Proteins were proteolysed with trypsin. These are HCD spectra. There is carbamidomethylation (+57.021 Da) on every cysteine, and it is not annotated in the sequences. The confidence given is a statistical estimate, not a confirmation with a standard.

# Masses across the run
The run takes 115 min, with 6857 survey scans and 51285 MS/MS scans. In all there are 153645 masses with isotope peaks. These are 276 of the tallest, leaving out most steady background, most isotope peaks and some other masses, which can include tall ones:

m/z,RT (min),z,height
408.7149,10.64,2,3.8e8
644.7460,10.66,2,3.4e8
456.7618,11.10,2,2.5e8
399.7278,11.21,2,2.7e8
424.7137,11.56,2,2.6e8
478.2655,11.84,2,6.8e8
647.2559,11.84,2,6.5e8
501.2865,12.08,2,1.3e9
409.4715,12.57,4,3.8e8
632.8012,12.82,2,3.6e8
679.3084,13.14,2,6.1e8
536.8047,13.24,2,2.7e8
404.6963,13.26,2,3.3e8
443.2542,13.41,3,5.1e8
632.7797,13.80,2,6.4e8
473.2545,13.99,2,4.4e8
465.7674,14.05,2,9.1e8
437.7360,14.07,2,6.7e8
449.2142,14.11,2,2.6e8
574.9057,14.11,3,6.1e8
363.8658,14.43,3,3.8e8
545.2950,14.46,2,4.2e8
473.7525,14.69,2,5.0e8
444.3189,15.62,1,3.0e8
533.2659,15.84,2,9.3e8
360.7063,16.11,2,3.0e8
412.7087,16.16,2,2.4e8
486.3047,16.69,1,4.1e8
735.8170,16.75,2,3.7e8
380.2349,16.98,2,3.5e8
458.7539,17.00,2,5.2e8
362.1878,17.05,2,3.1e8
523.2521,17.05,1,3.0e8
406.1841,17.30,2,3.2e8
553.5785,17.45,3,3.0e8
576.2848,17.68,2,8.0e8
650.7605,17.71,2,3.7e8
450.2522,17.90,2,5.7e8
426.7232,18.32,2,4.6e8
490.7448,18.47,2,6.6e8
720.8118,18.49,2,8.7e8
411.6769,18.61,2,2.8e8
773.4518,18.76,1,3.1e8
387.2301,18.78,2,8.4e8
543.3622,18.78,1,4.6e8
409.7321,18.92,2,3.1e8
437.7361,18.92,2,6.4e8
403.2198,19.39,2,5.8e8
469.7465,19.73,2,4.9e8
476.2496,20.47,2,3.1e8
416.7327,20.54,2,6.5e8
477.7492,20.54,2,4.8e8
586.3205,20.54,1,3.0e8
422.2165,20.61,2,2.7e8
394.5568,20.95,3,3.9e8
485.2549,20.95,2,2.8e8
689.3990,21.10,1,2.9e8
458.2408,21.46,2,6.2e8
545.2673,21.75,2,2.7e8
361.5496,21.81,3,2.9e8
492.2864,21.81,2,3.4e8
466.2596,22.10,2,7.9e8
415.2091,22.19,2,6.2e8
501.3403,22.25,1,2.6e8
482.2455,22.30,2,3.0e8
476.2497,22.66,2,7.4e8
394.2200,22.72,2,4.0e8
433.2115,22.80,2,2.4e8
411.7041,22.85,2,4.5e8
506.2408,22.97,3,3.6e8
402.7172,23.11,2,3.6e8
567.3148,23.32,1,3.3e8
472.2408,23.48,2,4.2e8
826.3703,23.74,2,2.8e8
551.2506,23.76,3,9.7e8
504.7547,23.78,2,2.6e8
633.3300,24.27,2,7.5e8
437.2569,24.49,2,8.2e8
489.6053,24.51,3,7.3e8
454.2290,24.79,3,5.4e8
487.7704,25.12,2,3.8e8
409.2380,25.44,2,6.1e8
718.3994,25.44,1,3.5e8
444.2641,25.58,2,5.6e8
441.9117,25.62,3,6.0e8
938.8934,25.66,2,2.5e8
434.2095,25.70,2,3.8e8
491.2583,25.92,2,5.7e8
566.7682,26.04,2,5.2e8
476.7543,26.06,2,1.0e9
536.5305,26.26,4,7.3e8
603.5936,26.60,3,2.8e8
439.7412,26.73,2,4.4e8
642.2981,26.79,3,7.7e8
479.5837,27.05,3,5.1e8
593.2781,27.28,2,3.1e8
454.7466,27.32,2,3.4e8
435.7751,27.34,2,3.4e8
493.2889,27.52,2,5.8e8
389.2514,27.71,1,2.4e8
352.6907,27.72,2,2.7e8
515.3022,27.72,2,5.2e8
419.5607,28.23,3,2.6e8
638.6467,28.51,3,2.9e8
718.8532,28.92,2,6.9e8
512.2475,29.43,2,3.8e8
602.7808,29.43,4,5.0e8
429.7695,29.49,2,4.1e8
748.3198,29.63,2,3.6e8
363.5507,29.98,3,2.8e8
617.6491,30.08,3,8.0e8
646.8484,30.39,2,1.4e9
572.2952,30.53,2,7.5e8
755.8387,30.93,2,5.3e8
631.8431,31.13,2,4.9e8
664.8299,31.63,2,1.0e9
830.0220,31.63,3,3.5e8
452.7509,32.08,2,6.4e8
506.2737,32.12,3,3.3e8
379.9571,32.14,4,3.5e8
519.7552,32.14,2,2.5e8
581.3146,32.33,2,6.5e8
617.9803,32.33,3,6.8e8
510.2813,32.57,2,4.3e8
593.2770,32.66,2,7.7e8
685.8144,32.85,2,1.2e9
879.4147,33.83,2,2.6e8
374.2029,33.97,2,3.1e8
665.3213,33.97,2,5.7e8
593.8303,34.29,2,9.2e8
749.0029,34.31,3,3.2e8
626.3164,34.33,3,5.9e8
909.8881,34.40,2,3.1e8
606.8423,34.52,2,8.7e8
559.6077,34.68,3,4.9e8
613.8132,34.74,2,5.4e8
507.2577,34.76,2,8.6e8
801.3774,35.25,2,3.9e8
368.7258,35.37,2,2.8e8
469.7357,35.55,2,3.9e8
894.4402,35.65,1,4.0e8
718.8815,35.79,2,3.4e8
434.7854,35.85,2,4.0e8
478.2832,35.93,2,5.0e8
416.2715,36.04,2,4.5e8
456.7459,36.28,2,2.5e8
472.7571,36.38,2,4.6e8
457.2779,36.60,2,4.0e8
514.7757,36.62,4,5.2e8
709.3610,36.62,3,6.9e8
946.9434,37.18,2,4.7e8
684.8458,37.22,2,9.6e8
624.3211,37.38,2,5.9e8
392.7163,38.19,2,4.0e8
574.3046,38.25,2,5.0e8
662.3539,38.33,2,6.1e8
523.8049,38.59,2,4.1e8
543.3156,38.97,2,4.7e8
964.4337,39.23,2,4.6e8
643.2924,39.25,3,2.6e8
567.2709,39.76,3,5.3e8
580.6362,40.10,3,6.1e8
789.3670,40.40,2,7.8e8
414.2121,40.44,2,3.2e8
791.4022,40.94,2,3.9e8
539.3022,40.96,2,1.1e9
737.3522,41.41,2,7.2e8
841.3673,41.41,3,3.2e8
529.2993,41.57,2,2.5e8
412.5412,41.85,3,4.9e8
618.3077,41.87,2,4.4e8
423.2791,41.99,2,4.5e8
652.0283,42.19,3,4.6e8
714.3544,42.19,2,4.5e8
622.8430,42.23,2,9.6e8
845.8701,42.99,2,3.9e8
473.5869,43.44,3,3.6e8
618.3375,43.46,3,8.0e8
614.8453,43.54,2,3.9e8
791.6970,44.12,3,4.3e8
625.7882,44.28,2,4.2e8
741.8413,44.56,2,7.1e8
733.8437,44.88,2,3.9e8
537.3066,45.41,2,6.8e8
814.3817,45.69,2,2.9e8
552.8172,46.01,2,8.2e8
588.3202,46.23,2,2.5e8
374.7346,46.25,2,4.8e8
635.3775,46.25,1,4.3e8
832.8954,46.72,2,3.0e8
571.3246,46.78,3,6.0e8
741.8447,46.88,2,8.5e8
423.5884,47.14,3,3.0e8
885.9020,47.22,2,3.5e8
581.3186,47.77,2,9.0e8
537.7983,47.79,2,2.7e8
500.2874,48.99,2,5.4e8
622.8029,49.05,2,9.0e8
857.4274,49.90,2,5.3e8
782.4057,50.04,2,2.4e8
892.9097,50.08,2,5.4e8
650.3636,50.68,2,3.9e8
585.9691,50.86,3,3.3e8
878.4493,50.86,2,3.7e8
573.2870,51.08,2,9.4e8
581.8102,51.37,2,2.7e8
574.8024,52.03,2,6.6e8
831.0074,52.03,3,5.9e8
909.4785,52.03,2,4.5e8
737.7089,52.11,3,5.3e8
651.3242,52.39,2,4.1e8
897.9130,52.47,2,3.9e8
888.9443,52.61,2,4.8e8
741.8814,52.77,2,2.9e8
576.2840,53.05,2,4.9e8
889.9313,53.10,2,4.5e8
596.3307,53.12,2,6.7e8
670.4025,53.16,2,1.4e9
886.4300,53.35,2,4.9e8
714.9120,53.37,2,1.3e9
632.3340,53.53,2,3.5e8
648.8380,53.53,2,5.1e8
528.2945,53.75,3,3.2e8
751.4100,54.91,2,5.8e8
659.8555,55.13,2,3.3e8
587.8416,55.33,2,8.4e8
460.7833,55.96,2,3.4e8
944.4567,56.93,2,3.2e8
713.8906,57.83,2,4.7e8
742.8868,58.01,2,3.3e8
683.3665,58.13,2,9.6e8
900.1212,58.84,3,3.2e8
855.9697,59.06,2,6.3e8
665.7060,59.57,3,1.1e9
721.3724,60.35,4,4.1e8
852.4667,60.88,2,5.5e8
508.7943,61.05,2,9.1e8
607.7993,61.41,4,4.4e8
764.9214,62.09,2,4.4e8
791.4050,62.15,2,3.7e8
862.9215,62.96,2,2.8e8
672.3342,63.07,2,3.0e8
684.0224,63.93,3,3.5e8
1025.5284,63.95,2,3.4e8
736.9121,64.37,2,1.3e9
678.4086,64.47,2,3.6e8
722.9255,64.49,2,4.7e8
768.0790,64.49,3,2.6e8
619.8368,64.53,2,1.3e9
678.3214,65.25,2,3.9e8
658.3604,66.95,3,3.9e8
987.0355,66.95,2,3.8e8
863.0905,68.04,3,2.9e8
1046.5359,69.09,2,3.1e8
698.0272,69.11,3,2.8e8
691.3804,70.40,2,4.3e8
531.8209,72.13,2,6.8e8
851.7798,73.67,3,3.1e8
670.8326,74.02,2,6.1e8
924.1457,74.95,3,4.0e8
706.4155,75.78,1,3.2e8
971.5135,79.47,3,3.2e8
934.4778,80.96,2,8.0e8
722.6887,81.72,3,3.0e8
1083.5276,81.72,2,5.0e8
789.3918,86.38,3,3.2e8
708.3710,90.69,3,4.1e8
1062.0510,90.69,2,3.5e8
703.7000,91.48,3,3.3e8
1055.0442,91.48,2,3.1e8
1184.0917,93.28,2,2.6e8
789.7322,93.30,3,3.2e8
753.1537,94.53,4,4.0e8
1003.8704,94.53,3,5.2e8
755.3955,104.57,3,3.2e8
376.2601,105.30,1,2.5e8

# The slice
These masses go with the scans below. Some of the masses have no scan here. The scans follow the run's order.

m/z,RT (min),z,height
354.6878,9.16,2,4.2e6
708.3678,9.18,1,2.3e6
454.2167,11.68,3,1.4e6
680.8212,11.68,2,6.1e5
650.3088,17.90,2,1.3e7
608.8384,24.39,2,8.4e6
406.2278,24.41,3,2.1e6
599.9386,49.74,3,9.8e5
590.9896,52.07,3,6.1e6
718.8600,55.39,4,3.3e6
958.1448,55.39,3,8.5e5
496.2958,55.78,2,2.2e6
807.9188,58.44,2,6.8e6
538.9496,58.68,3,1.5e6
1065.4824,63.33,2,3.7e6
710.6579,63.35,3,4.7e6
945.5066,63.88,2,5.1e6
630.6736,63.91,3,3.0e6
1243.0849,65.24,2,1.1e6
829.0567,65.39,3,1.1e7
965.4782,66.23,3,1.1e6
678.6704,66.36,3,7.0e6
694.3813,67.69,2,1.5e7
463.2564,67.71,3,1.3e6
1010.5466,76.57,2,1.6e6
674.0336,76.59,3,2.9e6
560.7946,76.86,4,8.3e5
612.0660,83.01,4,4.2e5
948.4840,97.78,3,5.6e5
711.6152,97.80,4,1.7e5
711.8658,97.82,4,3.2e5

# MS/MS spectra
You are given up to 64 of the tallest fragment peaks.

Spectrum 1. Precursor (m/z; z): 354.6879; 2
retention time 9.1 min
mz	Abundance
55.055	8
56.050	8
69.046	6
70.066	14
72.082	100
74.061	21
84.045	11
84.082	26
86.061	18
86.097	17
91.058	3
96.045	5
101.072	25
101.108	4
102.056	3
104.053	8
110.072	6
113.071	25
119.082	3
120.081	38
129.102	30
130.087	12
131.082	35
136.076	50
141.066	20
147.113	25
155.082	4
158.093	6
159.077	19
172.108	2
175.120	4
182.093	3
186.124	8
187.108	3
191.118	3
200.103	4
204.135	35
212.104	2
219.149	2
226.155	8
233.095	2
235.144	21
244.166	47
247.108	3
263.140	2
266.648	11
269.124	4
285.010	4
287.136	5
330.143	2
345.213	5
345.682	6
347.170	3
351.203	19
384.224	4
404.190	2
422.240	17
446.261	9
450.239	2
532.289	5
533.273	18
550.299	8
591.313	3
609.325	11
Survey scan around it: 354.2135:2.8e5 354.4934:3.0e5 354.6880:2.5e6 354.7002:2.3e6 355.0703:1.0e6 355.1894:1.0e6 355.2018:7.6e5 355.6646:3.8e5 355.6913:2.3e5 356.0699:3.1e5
Peak annotations: 74.061 -> Imm-T, 84.045 -> Imm-Q-NH3, 84.082 -> Imm-K-NH3, 101.072 -> Imm-Q, 101.108 -> Imm-K, 120.081 -> Imm-F, 129.102 -> y1-H2O, 130.087 -> y1-NH3, 131.082 -> a2, 141.066 -> b2-H2O, 147.113 -> y1, 159.077 -> b2, 186.124 -> y2-H2O, 187.108 -> y2-NH3, 204.135 -> y2, 269.124 -> b3-H2O, 287.136 -> b3, 345.682 -> parent-H2O++, 347.170 -> internal-QAF, 351.203 -> y3, 404.190 -> internal-QAFG, 422.240 -> y4, 533.273 -> y5-NH3, 550.299 -> y5
Proposed sequence: GTQAFGK
How sure: confident

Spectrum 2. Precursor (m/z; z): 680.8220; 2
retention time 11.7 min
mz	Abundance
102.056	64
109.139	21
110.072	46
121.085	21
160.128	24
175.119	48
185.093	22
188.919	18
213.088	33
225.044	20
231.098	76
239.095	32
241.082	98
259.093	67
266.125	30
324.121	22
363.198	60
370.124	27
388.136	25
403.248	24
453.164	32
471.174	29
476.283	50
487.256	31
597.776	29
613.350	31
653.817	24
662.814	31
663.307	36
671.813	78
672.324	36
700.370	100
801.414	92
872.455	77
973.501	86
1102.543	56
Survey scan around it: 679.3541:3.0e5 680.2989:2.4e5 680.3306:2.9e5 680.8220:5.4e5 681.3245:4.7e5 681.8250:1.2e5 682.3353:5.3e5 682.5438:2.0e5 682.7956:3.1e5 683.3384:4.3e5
Peak annotations: 102.056 -> a1, 110.072 -> Imm-H, 175.119 -> y1, 231.098 -> a2, 241.082 -> b2-H2O, 259.093 -> b2, 363.198 -> y3, 370.124 -> b3-H2O, 388.136 -> b3, 471.174 -> b4-H2O, 476.283 -> y4, 487.256 -> y9++, 613.350 -> y5, 671.813 -> parent-H2O++, 700.370 -> y6, 801.414 -> y7, 872.455 -> y8, 973.501 -> y9, 1102.543 -> y10
Proposed sequence: EEETATSHITSR
How sure: confident

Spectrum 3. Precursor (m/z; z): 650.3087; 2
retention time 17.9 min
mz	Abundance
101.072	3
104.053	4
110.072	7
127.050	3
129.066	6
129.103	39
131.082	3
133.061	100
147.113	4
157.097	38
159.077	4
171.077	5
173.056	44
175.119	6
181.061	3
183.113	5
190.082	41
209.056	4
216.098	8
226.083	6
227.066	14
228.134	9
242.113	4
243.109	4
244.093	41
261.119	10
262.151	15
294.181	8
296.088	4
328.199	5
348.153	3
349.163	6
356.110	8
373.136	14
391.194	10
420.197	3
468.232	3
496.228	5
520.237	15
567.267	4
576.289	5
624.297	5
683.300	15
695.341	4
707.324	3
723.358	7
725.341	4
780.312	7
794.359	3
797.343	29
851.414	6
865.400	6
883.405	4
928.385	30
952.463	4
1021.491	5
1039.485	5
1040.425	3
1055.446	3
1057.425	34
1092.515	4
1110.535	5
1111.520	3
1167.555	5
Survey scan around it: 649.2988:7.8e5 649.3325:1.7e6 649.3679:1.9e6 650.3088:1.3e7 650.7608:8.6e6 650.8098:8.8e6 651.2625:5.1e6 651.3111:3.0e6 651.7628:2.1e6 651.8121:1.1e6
Peak annotations: 101.072 -> Imm-Q, 110.072 -> Imm-H, 129.066 -> internal-AG, 129.103 -> a2, 131.082 -> internal-SA-CO, 133.061 -> y1, 157.097 -> b2, 159.077 -> internal-SA, 173.056 -> y2-NH3, 190.082 -> y2, 216.098 -> internal-SAG, 228.134 -> b3, 243.109 -> y3-H2O, 244.093 -> y3-NH3, 261.119 -> y3, 348.153 -> y4, 349.163 -> internal-PNH, 420.197 -> internal-APNH, 496.228 -> internal-PNHF, 576.289 -> b6, 723.358 -> b7, 725.341 -> internal-PNHFQT, 851.414 -> b8, 952.463 -> b9, 1021.491 -> b10-H2O, 1055.446 -> y10-NH3, 1092.515 -> b11-H2O, 1110.535 -> b11, 1167.555 -> b12
Proposed sequence: GVAPNHFQTSAGN
How sure: confident

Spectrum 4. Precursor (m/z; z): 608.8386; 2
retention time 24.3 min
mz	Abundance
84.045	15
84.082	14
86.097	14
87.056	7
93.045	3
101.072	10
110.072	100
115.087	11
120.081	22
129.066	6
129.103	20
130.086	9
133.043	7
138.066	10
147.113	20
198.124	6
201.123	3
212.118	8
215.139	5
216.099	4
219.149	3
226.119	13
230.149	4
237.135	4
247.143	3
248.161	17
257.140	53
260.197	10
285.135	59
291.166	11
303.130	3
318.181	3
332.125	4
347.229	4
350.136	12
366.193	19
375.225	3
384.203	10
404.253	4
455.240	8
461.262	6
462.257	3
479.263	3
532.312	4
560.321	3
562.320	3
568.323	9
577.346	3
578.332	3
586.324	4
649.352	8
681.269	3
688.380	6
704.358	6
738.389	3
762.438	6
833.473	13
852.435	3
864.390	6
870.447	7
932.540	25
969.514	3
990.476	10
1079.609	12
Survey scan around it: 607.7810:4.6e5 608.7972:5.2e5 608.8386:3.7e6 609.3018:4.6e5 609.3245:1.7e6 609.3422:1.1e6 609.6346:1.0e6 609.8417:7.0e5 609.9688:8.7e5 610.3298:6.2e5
Peak annotations: 84.082 -> Imm-K-NH3, 86.097 -> Imm-L/I, 87.056 -> Imm-N, 110.072 -> Imm-H, 120.081 -> Imm-F, 129.103 -> y1-H2O, 130.086 -> y1-NH3, 147.113 -> y1, 201.123 -> internal-LS, 216.099 -> internal-TN, 219.149 -> internal-FV-CO, 230.149 -> y2-H2O, 247.143 -> internal-FV, 248.161 -> y2, 257.140 -> a2, 285.135 -> b2, 303.130 -> internal-STN, 318.181 -> internal-FVA, 347.229 -> y3, 366.193 -> b3-H2O, 384.203 -> b3, 455.240 -> b4, 562.320 -> y5, 568.323 -> b5, 649.352 -> y6, 738.389 -> b7-H2O, 762.438 -> y7, 833.473 -> y8, 852.435 -> b8-H2O, 870.447 -> b8, 932.540 -> y9, 969.514 -> b9, 1079.609 -> y10
Proposed sequence: HFVALSTNVTK
How sure: confident

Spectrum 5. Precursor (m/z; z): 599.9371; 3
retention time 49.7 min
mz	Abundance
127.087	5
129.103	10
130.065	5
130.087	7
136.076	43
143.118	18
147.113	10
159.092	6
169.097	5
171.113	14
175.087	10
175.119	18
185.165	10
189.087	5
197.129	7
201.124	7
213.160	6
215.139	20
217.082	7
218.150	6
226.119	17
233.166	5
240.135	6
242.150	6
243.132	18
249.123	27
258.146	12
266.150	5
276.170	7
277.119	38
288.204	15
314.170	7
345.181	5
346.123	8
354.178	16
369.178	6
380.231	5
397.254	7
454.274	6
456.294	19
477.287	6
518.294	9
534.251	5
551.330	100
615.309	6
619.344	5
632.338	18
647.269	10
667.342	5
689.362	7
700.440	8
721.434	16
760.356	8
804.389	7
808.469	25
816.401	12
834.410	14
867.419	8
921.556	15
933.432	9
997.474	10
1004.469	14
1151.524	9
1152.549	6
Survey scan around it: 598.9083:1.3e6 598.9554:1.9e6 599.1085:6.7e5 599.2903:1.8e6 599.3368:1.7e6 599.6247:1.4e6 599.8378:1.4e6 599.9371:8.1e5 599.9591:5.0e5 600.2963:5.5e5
Peak annotations: 129.103 -> y1-H2O, 130.087 -> y1-NH3, 136.076 -> Imm-Y, 143.118 -> a2, 147.113 -> y1, 171.113 -> b2, 345.181 -> y5++, 346.123 -> internal-SEE, 380.231 -> y3-NH3, 397.254 -> y3, 647.269 -> b6, 689.362 -> y5, 804.389 -> y6, 933.432 -> y7, 1004.469 -> y8
Proposed sequence: VAMSEEFAEDYEHLK
How sure: confident

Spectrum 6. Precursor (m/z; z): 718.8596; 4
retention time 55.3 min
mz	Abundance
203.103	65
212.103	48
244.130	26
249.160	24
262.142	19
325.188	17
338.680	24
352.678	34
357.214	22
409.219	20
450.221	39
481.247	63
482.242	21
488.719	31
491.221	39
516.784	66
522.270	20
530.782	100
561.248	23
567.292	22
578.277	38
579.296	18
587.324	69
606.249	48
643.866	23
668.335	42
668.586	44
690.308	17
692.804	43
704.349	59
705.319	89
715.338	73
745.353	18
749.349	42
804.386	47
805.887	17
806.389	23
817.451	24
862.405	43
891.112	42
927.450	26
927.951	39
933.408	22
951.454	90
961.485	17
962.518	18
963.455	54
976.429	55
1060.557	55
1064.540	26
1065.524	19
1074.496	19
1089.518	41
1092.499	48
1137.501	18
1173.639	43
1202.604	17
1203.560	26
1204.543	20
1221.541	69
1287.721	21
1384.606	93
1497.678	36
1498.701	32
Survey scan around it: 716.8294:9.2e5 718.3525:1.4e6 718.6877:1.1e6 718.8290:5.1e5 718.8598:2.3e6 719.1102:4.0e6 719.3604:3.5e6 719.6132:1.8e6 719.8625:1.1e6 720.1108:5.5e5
Peak annotations: 203.103 -> b2, 244.130 -> y2-H2O, 262.142 -> y2, 325.188 -> internal-PNL, 357.214 -> internal-ISGV, 450.221 -> y4, 561.248 -> y5-NH3, 567.292 -> internal-PNLNQ, 578.277 -> y5, 668.335 -> y23++++, 668.586 -> y23++++ M+1, 692.804 -> y11++, 704.349 -> internal-PNLNQH, 715.338 -> y6, 749.349 -> y12++, 805.887 -> y13++, 806.389 -> y13++ M+1, 862.405 -> y7, 927.450 -> y16++, 927.951 -> y16++ M+1, 963.455 -> y8, 1074.496 -> y9-H2O, 1092.499 -> y9, 1221.541 -> y10, 1384.606 -> y11, 1497.678 -> y12
Proposed sequence: TTPNLNQHISGVILYEETFHQSTDK
How sure: confident

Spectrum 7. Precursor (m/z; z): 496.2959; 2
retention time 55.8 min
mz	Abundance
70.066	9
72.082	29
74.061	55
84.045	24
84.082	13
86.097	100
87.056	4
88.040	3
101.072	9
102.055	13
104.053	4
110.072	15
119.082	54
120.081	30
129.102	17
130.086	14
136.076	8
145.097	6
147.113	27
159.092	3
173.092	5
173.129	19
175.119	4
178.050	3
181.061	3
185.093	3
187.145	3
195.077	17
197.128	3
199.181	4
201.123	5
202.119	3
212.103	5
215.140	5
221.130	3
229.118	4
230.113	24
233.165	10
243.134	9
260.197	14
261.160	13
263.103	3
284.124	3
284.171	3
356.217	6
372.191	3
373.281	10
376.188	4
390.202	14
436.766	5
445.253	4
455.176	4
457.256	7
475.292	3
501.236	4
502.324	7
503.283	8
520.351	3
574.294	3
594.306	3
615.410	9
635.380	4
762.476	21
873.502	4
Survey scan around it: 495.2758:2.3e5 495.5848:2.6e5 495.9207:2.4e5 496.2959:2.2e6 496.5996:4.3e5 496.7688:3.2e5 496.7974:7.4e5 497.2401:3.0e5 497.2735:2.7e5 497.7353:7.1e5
Peak annotations: 74.061 -> a1, 84.045 -> Imm-E-H2O, 84.082 -> Imm-K-NH3, 86.097 -> Imm-L/I, 101.072 -> Imm-Q, 102.055 -> Imm-E, 120.081 -> Imm-F, 129.102 -> y1-H2O, 130.086 -> y1-NH3, 147.113 -> y1, 202.119 -> a2, 212.103 -> b2-H2O, 215.140 -> internal-LE-CO, 230.113 -> b2, 233.165 -> internal-FL-CO, 243.134 -> internal-LE, 260.197 -> y2, 261.160 -> internal-FL, 356.217 -> internal-LEL, 372.191 -> internal-FLE-H2O, 373.281 -> y3, 390.202 -> internal-FLE, 436.766 -> y7-H2O++, 502.324 -> y4, 503.283 -> internal-FLEL, 615.410 -> y5, 762.476 -> y6, 873.502 -> y7-NH3
Proposed sequence: TQFLELLK
How sure: probable
Not ruled out: TQFLELIK - unlikely
These differ only by I and L, which have the same mass.

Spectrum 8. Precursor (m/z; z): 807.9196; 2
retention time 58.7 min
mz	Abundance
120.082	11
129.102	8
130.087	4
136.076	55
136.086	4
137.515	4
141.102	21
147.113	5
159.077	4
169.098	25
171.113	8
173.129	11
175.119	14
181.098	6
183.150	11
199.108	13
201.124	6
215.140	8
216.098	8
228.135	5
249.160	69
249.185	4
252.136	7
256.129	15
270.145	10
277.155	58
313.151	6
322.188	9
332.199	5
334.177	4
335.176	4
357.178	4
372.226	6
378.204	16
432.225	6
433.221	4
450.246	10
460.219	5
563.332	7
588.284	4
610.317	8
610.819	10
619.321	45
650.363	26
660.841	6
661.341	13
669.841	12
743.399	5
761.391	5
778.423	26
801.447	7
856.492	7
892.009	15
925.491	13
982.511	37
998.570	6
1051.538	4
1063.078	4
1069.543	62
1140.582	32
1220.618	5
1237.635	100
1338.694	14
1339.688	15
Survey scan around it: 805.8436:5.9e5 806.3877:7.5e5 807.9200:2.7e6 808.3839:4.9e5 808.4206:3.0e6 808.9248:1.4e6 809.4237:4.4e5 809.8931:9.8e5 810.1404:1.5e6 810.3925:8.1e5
Peak annotations: 120.082 -> Imm-F, 136.076 -> Imm-Y, 141.102 -> internal-PA-CO, 159.077 -> internal-AS, 169.098 -> internal-PA, 171.113 -> internal-TP-CO, 173.129 -> internal-SL-CO, 175.119 -> y1, 181.098 -> internal-TP-H2O, 199.108 -> internal-TP, 201.124 -> internal-SL, 215.140 -> internal-LT, 216.098 -> internal-QS, 249.160 -> a2, 252.136 -> internal-TPA-H2O, 256.129 -> internal-PAS, 270.145 -> internal-TPA, 277.155 -> b2, 313.151 -> internal-PASG, 322.188 -> y2, 357.178 -> internal-TPAS, 378.204 -> b3, 433.221 -> y3-NH3, 450.246 -> y3, 460.219 -> internal-PASGF, 563.332 -> y4, 610.317 -> y11-H2O++, 610.819 -> y11-H2O++ M+1, 619.321 -> y11++, 650.363 -> y5, 660.841 -> y12-H2O++, 669.841 -> y12++, 761.391 -> y6-NH3, 778.423 -> y6, 925.491 -> y7, 982.511 -> y8, 1051.538 -> y9-H2O, 1069.543 -> y9, 1140.582 -> y10, 1220.618 -> y11-NH3, 1237.635 -> y11, 1338.694 -> y12, 1339.688 -> y12 M+1
Proposed sequence: YLTPASGFQSLQFR
How sure: confident

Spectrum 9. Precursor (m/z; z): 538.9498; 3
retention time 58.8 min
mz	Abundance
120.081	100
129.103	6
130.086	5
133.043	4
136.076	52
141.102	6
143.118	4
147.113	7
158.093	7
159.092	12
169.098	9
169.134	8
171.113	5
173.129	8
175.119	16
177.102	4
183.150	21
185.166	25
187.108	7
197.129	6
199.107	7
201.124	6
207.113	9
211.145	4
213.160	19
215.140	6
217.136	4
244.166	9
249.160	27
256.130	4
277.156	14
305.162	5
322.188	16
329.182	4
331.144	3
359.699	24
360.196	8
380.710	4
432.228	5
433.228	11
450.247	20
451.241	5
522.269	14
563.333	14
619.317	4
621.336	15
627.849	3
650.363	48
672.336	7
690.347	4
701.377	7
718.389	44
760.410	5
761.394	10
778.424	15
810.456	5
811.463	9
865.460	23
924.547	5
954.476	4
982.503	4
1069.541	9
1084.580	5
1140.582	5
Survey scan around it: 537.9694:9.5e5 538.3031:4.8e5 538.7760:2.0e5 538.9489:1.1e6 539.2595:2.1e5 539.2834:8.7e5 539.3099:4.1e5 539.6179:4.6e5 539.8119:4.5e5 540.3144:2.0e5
Same neutral mass as scan 8, at another charge and at about the same time. Shared peaks include scan 8's y2, y3, y4, y5, y6, y9, y10 and y11++.
Peak annotations: 120.081 -> Imm-F, 136.076 -> Imm-Y, 141.102 -> internal-PA-CO, 158.093 -> y1-NH3, 169.098 -> internal-PA, 171.113 -> internal-TP-CO, 173.129 -> internal-SL-CO, 175.119 -> y1, 197.129 -> internal-LT-H2O, 199.107 -> internal-TP, 201.124 -> internal-SL, 215.140 -> internal-LT, 249.160 -> a2, 256.130 -> internal-PAS, 277.156 -> b2, 305.162 -> y2-NH3, 322.188 -> y2, 329.182 -> internal-QSL, 360.196 -> b3-H2O, 380.710 -> y6-H2O++, 450.247 -> y3, 563.333 -> y4, 619.317 -> y11++, 650.363 -> y5, 672.336 -> b7-H2O, 690.347 -> b7, 760.410 -> y6-H2O, 761.394 -> y6-NH3, 778.424 -> y6, 1069.541 -> y9, 1140.582 -> y10
Proposed sequence: YLTPASGFQSLQFR
How sure: confident
Likely also present: LVFPVAEFR (2+, m/z 539.31): 213.160 -> b2, 522.269 -> y4, 621.336 -> y5, 718.389 -> y6, 865.460 -> y7

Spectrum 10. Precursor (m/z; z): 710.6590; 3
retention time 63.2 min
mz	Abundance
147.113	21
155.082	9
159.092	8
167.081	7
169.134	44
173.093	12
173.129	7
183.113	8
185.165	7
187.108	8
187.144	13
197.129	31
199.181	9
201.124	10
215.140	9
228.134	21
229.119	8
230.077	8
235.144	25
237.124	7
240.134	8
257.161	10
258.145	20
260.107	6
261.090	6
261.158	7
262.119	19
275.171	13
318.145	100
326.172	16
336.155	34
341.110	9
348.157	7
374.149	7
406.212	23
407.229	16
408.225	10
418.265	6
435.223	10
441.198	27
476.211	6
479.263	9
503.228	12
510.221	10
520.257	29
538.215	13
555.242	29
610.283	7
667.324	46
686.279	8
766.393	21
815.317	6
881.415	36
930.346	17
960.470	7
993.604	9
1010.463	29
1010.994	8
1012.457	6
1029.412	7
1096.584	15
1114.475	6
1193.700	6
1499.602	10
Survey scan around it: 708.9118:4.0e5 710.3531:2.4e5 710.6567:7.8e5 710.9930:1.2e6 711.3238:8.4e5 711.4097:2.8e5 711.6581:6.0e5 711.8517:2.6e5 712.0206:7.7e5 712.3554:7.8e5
Peak annotations: 147.113 -> y1, 155.082 -> b2-H2O, 169.134 -> internal-VP-CO, 173.093 -> b2, 197.129 -> internal-VP, 201.124 -> internal-VE-CO, 229.119 -> internal-VE, 230.077 -> internal-DN, 257.161 -> y2-H2O, 258.145 -> y2-NH3, 260.107 -> internal-MQ, 261.090 -> internal-ME, 262.119 -> internal-FN, 275.171 -> y2, 318.145 -> b3-H2O, 326.172 -> internal-PVE, 336.155 -> b3, 374.149 -> internal-NMQ, 406.212 -> y3, 407.229 -> a4, 435.223 -> b4, 441.198 -> internal-PVED, 476.211 -> internal-DVFN, 503.228 -> y4-NH3, 520.257 -> y4, 555.242 -> internal-PVEDN, 667.324 -> y5, 686.279 -> internal-PVEDNM, 766.393 -> y6, 881.415 -> y7, 1010.463 -> y8, 1499.602 -> y12
Proposed sequence: ATYVPVEDNMEDVFNMQK
How sure: confident

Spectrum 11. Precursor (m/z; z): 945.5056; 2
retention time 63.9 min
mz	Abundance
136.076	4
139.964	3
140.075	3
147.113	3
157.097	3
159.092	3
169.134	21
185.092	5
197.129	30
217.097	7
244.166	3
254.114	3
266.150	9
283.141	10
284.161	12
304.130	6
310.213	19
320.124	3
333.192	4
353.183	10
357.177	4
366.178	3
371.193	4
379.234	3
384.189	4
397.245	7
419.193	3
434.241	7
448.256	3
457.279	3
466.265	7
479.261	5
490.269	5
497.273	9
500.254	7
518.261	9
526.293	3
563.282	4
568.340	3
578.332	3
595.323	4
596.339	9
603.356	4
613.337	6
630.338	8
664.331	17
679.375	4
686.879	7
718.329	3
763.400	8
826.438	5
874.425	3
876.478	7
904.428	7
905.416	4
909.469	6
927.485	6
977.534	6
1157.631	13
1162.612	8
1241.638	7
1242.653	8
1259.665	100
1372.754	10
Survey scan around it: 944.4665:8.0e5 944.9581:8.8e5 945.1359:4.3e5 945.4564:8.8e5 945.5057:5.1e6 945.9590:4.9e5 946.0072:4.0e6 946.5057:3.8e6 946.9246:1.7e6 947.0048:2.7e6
Peak annotations: 147.113 -> y1, 157.097 -> internal-SP-CO, 159.092 -> Imm-W, 169.134 -> internal-PV-CO, 185.092 -> internal-SP, 197.129 -> internal-PV, 217.097 -> b2-H2O, 266.150 -> internal-SPV-H2O, 283.141 -> internal-PGQ, 284.161 -> internal-SPV, 304.130 -> b3-H2O, 310.213 -> internal-PVL, 333.192 -> y2, 371.193 -> internal-SSPV, 384.189 -> internal-PGQT, 397.245 -> internal-SPVL, 419.193 -> b4, 434.241 -> y3, 490.269 -> a5, 497.273 -> internal-PGQTL, 500.254 -> b5-H2O, 518.261 -> b5, 563.282 -> y4, 596.339 -> internal-PGQTLV, 613.337 -> b6-H2O, 630.338 -> y11++, 664.331 -> y5, 686.879 -> y12++, 763.400 -> y6, 876.478 -> y7, 977.534 -> y8, 1162.612 -> y10, 1259.665 -> y11, 1372.754 -> y12
Proposed sequence: FSSPVLPGQTLVTETWK
How sure: confident

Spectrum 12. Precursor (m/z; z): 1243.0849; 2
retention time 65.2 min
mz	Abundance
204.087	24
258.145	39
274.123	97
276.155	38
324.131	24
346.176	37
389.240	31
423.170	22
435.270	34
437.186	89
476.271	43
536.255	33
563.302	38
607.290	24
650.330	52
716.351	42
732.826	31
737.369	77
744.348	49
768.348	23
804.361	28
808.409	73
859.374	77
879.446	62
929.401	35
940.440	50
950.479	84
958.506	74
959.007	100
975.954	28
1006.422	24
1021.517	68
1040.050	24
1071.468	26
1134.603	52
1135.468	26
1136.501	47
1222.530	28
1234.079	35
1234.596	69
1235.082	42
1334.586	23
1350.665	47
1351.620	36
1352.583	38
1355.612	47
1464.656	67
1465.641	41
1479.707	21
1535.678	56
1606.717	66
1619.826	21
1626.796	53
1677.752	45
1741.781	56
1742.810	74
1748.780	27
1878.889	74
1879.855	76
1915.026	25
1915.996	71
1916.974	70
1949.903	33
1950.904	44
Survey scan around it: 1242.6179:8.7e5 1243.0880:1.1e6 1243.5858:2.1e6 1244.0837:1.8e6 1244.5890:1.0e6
Peak annotations: 258.145 -> y2-H2O, 274.123 -> b2, 276.155 -> y2, 324.131 -> internal-AHD, 389.240 -> y3, 423.170 -> internal-CYV, 437.186 -> b3, 476.271 -> y4, 536.255 -> b4, 563.302 -> y5, 607.290 -> b5, 650.330 -> y6, 716.351 -> a6, 732.826 -> b12++, 737.369 -> y7, 744.348 -> b6, 768.348 -> b13++, 808.409 -> y8, 859.374 -> b7, 879.446 -> y9, 950.479 -> y10, 1021.517 -> y11, 1134.603 -> y12, 1135.468 -> b9, 1222.530 -> b10, 1234.079 -> parent-H2O++, 1350.665 -> y14, 1464.656 -> b12, 1479.707 -> y15, 1535.678 -> b13, 1606.717 -> b14, 1626.796 -> y16, 1677.752 -> b15, 1741.781 -> y17, 1748.780 -> b16, 1878.889 -> y18, 1949.903 -> y19, 1950.904 -> y19 M+1
Proposed sequence: LCYVAHDFESELAAAASSSSLEK
How sure: confident

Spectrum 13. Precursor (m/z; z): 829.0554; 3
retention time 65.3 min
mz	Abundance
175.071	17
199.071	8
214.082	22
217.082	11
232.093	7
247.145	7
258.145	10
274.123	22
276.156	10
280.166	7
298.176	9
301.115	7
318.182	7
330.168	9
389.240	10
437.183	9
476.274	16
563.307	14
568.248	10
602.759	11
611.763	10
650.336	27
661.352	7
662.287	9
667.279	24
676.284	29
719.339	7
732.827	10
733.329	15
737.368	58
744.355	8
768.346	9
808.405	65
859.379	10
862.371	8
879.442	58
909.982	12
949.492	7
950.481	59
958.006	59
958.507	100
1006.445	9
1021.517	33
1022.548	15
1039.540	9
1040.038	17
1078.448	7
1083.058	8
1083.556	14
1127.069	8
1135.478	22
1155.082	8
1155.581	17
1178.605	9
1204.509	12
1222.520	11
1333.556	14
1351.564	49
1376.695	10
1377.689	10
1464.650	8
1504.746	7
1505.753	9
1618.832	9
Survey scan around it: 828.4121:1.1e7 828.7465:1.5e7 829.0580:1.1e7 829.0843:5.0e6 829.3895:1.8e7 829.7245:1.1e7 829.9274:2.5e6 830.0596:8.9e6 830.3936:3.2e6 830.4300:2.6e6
Same neutral mass as scan 12, in a different charge state and at about the same time. Shared peaks include that scan's y4, y5, y6, y7, y8, y9, y10 and y11.
Peak annotations: 175.071 -> internal-SS, 199.071 -> internal-ES-H2O, 217.082 -> internal-ES, 258.145 -> y2-H2O, 274.123 -> b2, 276.156 -> y2, 330.168 -> internal-SEL, 389.240 -> y3, 437.183 -> b3, 476.274 -> y4, 563.307 -> y5, 568.248 -> b9++, 602.759 -> b10-H2O++, 611.763 -> b10++, 650.336 -> y6, 667.279 -> b11-H2O++, 676.284 -> b11++, 732.827 -> b12++, 733.329 -> b12++ M+1, 737.368 -> y7, 744.355 -> b6, 768.346 -> b13++, 808.405 -> y8, 859.379 -> b7, 879.442 -> y9, 950.481 -> y10, 1006.445 -> b8, 1021.517 -> y11, 1135.478 -> b9, 1204.509 -> b10-H2O, 1222.520 -> b10, 1333.556 -> b11-H2O, 1351.564 -> b11, 1464.650 -> b12
Proposed sequence: LCYVAHDFESELAAAASSSSLEK
How sure: confident

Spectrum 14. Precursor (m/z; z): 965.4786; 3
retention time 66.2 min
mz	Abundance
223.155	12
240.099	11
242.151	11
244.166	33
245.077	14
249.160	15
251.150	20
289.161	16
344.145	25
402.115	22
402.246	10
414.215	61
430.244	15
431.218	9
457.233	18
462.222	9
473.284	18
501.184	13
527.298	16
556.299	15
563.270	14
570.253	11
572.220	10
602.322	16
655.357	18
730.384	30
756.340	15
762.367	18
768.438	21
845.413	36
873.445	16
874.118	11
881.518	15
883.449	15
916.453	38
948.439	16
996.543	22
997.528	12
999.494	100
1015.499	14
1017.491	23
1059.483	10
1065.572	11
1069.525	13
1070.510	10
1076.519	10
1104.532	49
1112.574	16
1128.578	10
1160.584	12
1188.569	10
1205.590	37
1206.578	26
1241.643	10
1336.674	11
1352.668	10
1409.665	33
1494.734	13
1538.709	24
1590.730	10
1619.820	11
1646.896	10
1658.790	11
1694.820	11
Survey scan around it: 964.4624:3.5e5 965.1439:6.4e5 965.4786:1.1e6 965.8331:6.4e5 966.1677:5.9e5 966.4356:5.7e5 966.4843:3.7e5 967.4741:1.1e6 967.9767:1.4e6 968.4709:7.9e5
Peak annotations: 242.151 -> internal-LAG, 289.161 -> y2, 402.246 -> y3, 473.284 -> y4, 602.322 -> y5, 730.384 -> y6, 845.413 -> y7, 883.449 -> b10-H2O, 916.453 -> y8, 999.494 -> y9-H2O, 1015.499 -> b11, 1017.491 -> y9, 1104.532 -> y10, 1128.578 -> b12, 1188.569 -> y11-NH3, 1205.590 -> y11, 1352.668 -> y12, 1409.665 -> y13, 1538.709 -> y14, 1694.820 -> y16
Proposed sequence: VSTIEAAATGNLAGVEGFTSTADQEALNR via the M+1 peak
How sure: confident

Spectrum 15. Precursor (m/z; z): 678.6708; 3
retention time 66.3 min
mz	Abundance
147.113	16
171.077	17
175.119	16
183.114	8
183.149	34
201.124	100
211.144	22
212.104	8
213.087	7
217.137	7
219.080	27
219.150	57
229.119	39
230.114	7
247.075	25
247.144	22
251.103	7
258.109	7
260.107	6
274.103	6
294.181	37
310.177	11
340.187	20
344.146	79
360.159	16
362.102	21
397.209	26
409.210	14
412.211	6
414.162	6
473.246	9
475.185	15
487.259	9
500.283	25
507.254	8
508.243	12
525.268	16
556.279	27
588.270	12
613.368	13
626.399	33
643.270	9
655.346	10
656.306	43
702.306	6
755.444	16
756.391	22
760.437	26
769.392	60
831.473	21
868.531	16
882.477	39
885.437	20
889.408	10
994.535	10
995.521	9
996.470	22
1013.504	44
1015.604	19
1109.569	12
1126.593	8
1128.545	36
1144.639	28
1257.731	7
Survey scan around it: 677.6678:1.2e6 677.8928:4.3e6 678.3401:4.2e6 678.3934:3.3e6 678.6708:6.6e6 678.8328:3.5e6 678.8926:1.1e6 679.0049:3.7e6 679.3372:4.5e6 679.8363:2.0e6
Peak annotations: 147.113 -> y1, 219.150 -> a2, 247.144 -> b2, 274.103 -> internal-SAD, 294.181 -> y2, 409.210 -> y3, 507.254 -> y8++, 556.279 -> y4, 655.346 -> y5, 756.391 -> y6, 885.437 -> y7, 889.408 -> b9-H2O, 996.470 -> y8-NH3, 1013.504 -> y8
Proposed sequence: FVSADGTQTIQETVFDFK via the M+1 peak
How sure: confident

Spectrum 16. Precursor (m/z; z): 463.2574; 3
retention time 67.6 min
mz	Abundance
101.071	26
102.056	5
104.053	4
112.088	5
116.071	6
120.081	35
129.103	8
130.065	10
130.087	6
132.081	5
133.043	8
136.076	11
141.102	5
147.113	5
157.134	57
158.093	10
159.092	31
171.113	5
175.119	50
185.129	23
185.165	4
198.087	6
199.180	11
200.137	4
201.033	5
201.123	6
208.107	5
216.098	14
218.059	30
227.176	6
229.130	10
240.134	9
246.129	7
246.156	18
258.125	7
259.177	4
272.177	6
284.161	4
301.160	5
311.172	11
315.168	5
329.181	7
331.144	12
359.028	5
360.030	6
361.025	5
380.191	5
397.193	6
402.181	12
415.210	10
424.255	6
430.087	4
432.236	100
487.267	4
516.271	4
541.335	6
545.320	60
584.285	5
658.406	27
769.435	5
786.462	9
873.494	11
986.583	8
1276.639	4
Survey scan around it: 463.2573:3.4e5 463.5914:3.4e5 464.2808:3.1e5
Peak annotations: 101.071 -> Imm-Q, 112.088 -> Imm-R-NH3, 133.043 -> Imm-C(cam), 157.134 -> a2, 158.093 -> y1-NH3, 159.092 -> Imm-W, 171.113 -> internal-LG, 175.119 -> y1, 185.129 -> b2, 198.087 -> internal-SQ-H2O, 199.180 -> internal-LI-CO, 201.123 -> internal-LS, 208.107 -> y3-NH3++, 216.098 -> internal-SQ, 218.059 -> internal-GC, 227.176 -> internal-LI, 229.130 -> y2-NH3, 246.156 -> y2, 258.125 -> internal-WA, 311.172 -> internal-LSQ-H2O, 329.181 -> internal-LSQ, 331.144 -> internal-LGC, 402.181 -> b4, 415.210 -> y3-NH3, 432.236 -> y3, 545.320 -> y4, 584.285 -> b6-H2O, 658.406 -> y5, 769.435 -> y6-NH3, 786.462 -> y6, 873.494 -> y7, 986.583 -> y8
Proposed sequence: ALGCLSQLIWAR
How sure: confident

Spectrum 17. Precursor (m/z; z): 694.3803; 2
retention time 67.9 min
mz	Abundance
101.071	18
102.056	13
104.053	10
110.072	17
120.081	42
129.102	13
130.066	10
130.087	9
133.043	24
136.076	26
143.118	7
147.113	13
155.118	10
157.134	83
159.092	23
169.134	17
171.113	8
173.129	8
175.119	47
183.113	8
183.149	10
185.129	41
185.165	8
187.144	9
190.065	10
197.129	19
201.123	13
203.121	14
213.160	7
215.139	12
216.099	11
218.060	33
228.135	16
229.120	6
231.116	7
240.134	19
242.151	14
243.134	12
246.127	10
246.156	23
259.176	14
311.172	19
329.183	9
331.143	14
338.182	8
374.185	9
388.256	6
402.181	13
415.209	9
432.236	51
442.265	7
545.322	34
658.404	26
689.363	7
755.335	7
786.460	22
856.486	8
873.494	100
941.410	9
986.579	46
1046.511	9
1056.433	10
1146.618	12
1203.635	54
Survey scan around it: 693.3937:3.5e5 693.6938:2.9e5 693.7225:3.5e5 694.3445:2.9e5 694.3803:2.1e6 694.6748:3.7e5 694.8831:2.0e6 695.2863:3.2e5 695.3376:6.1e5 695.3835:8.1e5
Same neutral mass as scan 16, at another charge and at about the same time. Shared peaks include scan 16's y1, y2, y3, y4, y5, y6, y7 and y8.
Peak annotations: 101.071 -> Imm-Q, 133.043 -> Imm-C(cam), 143.118 -> internal-LG-CO, 157.134 -> a2, 159.092 -> Imm-W, 171.113 -> internal-LG, 173.129 -> internal-LS-CO, 175.119 -> y1, 183.113 -> internal-LS-H2O, 185.129 -> b2, 190.065 -> internal-GC-CO, 201.123 -> internal-LS, 216.099 -> internal-SQ, 218.060 -> internal-GC, 242.151 -> b3, 246.156 -> y2, 311.172 -> internal-LSQ-H2O, 329.183 -> internal-LSQ, 331.143 -> internal-LGC, 374.185 -> a4, 402.181 -> b4, 415.209 -> y3-NH3, 432.236 -> y3, 442.265 -> internal-LSQL, 545.322 -> y4, 658.404 -> y5, 786.460 -> y6, 873.494 -> y7, 986.579 -> y8, 1146.618 -> y9, 1203.635 -> y10
Proposed sequence: ALGCLSQLIWAR
How sure: confident

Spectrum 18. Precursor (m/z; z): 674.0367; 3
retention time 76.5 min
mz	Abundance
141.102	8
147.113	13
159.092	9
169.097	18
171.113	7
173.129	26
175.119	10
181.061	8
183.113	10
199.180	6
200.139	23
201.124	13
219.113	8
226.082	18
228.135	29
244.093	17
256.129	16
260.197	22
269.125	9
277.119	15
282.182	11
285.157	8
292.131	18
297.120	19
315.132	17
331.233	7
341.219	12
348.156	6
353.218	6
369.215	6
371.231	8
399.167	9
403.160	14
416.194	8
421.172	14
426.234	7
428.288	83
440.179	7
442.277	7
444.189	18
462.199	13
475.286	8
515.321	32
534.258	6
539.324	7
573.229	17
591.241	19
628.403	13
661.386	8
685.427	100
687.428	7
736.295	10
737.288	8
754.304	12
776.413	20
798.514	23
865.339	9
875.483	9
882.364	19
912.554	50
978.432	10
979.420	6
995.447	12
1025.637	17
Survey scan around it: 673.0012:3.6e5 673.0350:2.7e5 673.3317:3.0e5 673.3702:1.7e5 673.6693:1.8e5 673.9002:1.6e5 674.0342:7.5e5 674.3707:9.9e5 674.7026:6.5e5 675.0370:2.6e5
Peak annotations: 141.102 -> internal-PA-CO, 147.113 -> y1, 169.097 -> internal-PA, 171.113 -> internal-IG, 173.129 -> internal-LS-CO, 183.113 -> internal-LS-H2O, 200.139 -> internal-IN-CO, 201.124 -> internal-LS, 219.113 -> internal-AF, 226.082 -> b2-H2O, 228.135 -> internal-IN, 244.093 -> b2, 256.129 -> internal-SPA, 260.197 -> y2, 277.119 -> internal-FE, 282.182 -> internal-PAL, 285.157 -> internal-NIG, 292.131 -> internal-YQ, 297.120 -> b3-H2O, 315.132 -> b3, 331.233 -> y3, 341.219 -> internal-IIN, 348.156 -> internal-AFE, 369.215 -> internal-LSPA, 371.231 -> internal-IGLS, 403.160 -> internal-EYQ-H2O, 421.172 -> internal-EYQ, 428.288 -> y4, 440.179 -> internal-FEY, 444.189 -> b4-H2O, 462.199 -> b4, 515.321 -> y5, 534.258 -> internal-EYQI, 573.229 -> b5-H2O, 591.241 -> b5, 628.403 -> y6, 685.427 -> y7, 736.295 -> b6-H2O, 737.288 -> b6-NH3, 754.304 -> b6, 798.514 -> y8, 865.339 -> b7-NH3, 882.364 -> b7, 912.554 -> y9, 978.432 -> b8-NH3, 995.447 -> b8, 1025.637 -> y10
Proposed sequence: ENAFEYQIINIGLSPALK
How sure: probable

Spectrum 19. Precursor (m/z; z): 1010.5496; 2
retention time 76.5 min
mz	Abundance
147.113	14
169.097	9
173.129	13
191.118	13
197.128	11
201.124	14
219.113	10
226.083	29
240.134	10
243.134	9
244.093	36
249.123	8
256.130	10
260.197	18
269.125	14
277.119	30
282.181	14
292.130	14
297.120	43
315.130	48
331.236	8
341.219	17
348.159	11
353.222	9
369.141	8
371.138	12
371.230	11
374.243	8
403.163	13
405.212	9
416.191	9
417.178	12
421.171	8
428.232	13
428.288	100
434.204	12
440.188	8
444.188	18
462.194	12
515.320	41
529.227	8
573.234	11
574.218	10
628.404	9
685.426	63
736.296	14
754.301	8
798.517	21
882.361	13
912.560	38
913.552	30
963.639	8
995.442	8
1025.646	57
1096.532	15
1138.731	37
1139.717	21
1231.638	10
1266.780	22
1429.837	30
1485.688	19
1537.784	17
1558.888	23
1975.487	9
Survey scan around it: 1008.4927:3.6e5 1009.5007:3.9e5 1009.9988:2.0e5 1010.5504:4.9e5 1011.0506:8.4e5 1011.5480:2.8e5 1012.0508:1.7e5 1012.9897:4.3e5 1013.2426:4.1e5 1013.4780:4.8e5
Same neutral mass as scan 18, in a different charge state and at about the same time. Recurring here: that scan's y3, y4, y5, y6, y7, y8, y9 and y10.
Peak annotations: 147.113 -> y1, 169.097 -> internal-PA, 173.129 -> internal-LS-CO, 191.118 -> internal-AF-CO, 201.124 -> internal-LS, 219.113 -> internal-AF, 226.083 -> b2-H2O, 244.093 -> b2, 249.123 -> internal-FE-CO, 256.130 -> internal-SPA, 260.197 -> y2, 277.119 -> internal-FE, 282.181 -> internal-PAL, 292.130 -> internal-YQ, 297.120 -> b3-H2O, 315.130 -> b3, 331.236 -> y3, 341.219 -> internal-IIN, 348.159 -> internal-AFE, 371.230 -> internal-IGLS, 403.163 -> internal-EYQ-H2O, 405.212 -> internal-YQI, 421.171 -> internal-EYQ, 428.288 -> y4, 434.204 -> a4, 444.188 -> b4-H2O, 462.194 -> b4, 515.320 -> y5, 573.234 -> b5-H2O, 574.218 -> b5-NH3, 628.404 -> y6, 685.426 -> y7, 736.296 -> b6-H2O, 754.301 -> b6, 798.517 -> y8, 882.361 -> b7, 912.560 -> y9, 995.442 -> b8, 1025.646 -> y10, 1138.731 -> y11, 1266.780 -> y12, 1429.837 -> y13, 1558.888 -> y14
Proposed sequence: ENAFEYQIINIGLSPALK
How sure: probable

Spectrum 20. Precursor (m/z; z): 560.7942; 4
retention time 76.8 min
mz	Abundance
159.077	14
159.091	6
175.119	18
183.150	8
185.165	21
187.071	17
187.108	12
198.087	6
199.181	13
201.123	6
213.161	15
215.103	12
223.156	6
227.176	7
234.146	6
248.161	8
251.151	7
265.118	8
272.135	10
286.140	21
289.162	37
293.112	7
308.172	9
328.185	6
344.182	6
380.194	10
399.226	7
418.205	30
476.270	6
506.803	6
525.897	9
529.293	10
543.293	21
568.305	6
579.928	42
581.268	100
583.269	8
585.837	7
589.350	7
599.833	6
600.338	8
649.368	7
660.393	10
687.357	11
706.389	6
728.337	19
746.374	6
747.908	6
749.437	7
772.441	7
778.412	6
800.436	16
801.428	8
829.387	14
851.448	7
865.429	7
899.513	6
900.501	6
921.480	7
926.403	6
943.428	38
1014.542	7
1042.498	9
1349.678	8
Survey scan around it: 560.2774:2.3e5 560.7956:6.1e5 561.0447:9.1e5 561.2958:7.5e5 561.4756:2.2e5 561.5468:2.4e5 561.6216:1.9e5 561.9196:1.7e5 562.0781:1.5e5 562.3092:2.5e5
Peak annotations: 159.077 -> a2, 175.119 -> y1, 185.165 -> internal-VL-CO, 187.071 -> b2, 187.108 -> internal-DV-CO, 199.181 -> internal-LL-CO, 213.161 -> internal-VL, 215.103 -> internal-DV, 223.156 -> internal-HI-CO, 227.176 -> internal-LL, 251.151 -> internal-HI, 265.118 -> internal-YE-CO, 272.135 -> y2-NH3, 286.140 -> b3, 289.162 -> y2, 293.112 -> internal-YE, 308.172 -> internal-HIG, 328.185 -> internal-DVL, 380.194 -> internal-LEH, 399.226 -> b4, 418.205 -> y3, 543.293 -> b10++, 581.268 -> y4, 599.833 -> b11++, 600.338 -> b11++ M+1, 649.368 -> b12++, 706.389 -> b13++, 728.337 -> y5, 747.908 -> b14-H2O++, 778.412 -> b7, 829.387 -> y6, 926.403 -> y7-NH3, 943.428 -> y7, 1042.498 -> y8
Proposed sequence: ADVLLEHIGHLVNTFYENR
How sure: confident

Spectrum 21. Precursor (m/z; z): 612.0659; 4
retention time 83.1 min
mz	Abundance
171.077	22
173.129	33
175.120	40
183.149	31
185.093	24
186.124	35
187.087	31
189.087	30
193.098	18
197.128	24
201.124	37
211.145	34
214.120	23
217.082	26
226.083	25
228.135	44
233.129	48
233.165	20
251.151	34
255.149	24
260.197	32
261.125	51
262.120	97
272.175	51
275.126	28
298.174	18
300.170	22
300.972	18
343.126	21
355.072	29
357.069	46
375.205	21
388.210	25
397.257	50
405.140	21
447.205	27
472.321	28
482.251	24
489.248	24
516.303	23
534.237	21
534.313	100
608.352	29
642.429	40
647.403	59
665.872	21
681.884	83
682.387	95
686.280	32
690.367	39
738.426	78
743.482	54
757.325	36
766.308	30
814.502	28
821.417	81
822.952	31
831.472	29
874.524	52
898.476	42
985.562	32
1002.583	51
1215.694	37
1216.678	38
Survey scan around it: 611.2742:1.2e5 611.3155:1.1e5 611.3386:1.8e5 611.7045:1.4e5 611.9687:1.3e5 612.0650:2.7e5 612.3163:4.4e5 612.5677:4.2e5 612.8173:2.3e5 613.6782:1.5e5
Peak annotations: 189.087 -> a2, 217.082 -> b2, 260.197 -> y2, 375.205 -> internal-IFN, 388.210 -> internal-LHH, 397.257 -> y3, 447.205 -> internal-PYW, 489.248 -> internal-FNVQ, 516.303 -> y4-H2O, 534.237 -> internal-SPYW, 534.313 -> y4, 608.352 -> y10++, 647.403 -> y5, 681.884 -> y11++, 682.387 -> y11++ M+1, 738.426 -> y12++, 766.308 -> b7-H2O, 822.952 -> y13-NH3++, 831.472 -> y13++, 874.524 -> y7, 985.562 -> y8-NH3, 1002.583 -> y8, 1215.694 -> y10
Proposed sequence: TDGYSPYWIFNVQNILHHLK
How sure: confident

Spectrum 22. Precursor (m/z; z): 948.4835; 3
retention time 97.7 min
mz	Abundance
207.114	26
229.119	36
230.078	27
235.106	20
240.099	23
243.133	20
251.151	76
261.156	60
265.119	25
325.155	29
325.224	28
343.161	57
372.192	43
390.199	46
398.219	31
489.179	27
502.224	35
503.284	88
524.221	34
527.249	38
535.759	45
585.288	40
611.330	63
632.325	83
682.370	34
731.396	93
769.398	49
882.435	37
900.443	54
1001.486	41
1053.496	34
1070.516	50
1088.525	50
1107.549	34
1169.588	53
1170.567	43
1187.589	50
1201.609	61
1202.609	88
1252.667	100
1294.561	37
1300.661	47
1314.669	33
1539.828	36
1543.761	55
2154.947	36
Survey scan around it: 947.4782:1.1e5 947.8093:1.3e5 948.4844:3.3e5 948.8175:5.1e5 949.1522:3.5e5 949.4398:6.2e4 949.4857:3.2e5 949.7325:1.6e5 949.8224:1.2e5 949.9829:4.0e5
Peak annotations: 229.119 -> internal-DI, 230.078 -> internal-ND, 243.133 -> internal-IE, 251.151 -> b2, 261.156 -> y2, 343.161 -> internal-LND, 372.192 -> y3-H2O, 390.199 -> y3, 398.219 -> b3, 503.284 -> y4, 535.759 -> b10-H2O++, 585.288 -> b11-H2O++, 611.330 -> b5, 632.325 -> y5, 682.370 -> b6, 731.396 -> y6, 769.398 -> b7, 882.435 -> b8-H2O, 900.443 -> b8, 1001.486 -> b9, 1070.516 -> b10-H2O, 1088.525 -> b10, 1169.588 -> b11-H2O, 1170.567 -> b11-NH3, 1187.589 -> b11, 1201.609 -> y10, 1202.609 -> y10 M+1, 1300.661 -> b12, 1543.761 -> y13
Proposed sequence: LHFNVASMTSVLNDIEQNVVELENK
How sure: confident

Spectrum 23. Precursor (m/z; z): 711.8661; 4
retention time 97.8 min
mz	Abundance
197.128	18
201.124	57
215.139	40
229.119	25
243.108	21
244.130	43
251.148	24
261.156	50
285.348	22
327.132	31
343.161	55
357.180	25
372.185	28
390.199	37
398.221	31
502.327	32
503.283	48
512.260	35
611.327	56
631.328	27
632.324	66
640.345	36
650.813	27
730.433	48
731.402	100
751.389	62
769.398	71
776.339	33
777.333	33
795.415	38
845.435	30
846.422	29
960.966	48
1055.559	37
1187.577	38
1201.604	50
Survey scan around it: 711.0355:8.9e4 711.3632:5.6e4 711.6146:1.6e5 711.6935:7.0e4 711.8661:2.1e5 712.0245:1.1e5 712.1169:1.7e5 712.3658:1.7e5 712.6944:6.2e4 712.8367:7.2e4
Peak annotations: 201.124 -> internal-DI-CO, 229.119 -> internal-DI, 243.108 -> internal-QN, 244.130 -> y2-NH3, 251.148 -> b2, 261.156 -> y2, 343.161 -> internal-LND, 372.185 -> y3-H2O, 390.199 -> y3, 398.221 -> b3, 503.283 -> y4, 512.260 -> b4, 611.327 -> b5, 632.324 -> y5, 731.402 -> y6, 751.389 -> b7-H2O, 769.398 -> b7, 1187.577 -> b11, 1201.604 -> y10
Proposed sequence: LHFNVASMTSVLNDIEQNVVELENK via the M+1 peak
How sure: confident

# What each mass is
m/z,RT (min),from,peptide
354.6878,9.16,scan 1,GTQAFGK
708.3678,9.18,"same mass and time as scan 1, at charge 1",GTQAFGK
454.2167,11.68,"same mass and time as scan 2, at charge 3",EEETATSHITSR
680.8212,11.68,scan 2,EEETATSHITSR
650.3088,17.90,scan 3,GVAPNHFQTSAGN
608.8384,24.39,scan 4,HFVALSTNVTK
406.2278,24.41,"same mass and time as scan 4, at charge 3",HFVALSTNVTK
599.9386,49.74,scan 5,VAMSEEFAEDYEHLK
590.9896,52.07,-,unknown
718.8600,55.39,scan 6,TTPNLNQHISGVILYEETFHQSTDK
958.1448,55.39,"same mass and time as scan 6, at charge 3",TTPNLNQHISGVILYEETFHQSTDK
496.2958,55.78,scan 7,TQFLELLK
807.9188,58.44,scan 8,YLTPASGFQSLQFR
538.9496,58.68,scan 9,YLTPASGFQSLQFR
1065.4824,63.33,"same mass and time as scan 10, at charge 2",ATYVPVEDNMEDVFNMQK
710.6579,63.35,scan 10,ATYVPVEDNMEDVFNMQK
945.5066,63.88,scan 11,FSSPVLPGQTLVTETWK
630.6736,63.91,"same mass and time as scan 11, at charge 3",FSSPVLPGQTLVTETWK
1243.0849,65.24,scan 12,LCYVAHDFESELAAAASSSSLEK
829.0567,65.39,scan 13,LCYVAHDFESELAAAASSSSLEK
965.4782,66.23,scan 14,VSTIEAAATGNLAGVEGFTSTADQEALNR via the M+1 peak
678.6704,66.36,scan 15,FVSADGTQTIQETVFDFK via the M+1 peak
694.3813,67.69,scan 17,ALGCLSQLIWAR
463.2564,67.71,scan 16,ALGCLSQLIWAR
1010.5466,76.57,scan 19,ENAFEYQIINIGLSPALK
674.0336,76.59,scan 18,ENAFEYQIINIGLSPALK
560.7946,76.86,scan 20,ADVLLEHIGHLVNTFYENR
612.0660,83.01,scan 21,TDGYSPYWIFNVQNILHHLK
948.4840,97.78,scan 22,LHFNVASMTSVLNDIEQNVVELENK
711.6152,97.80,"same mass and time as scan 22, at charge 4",LHFNVASMTSVLNDIEQNVVELENK
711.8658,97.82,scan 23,LHFNVASMTSVLNDIEQNVVELENK via the M+1 peak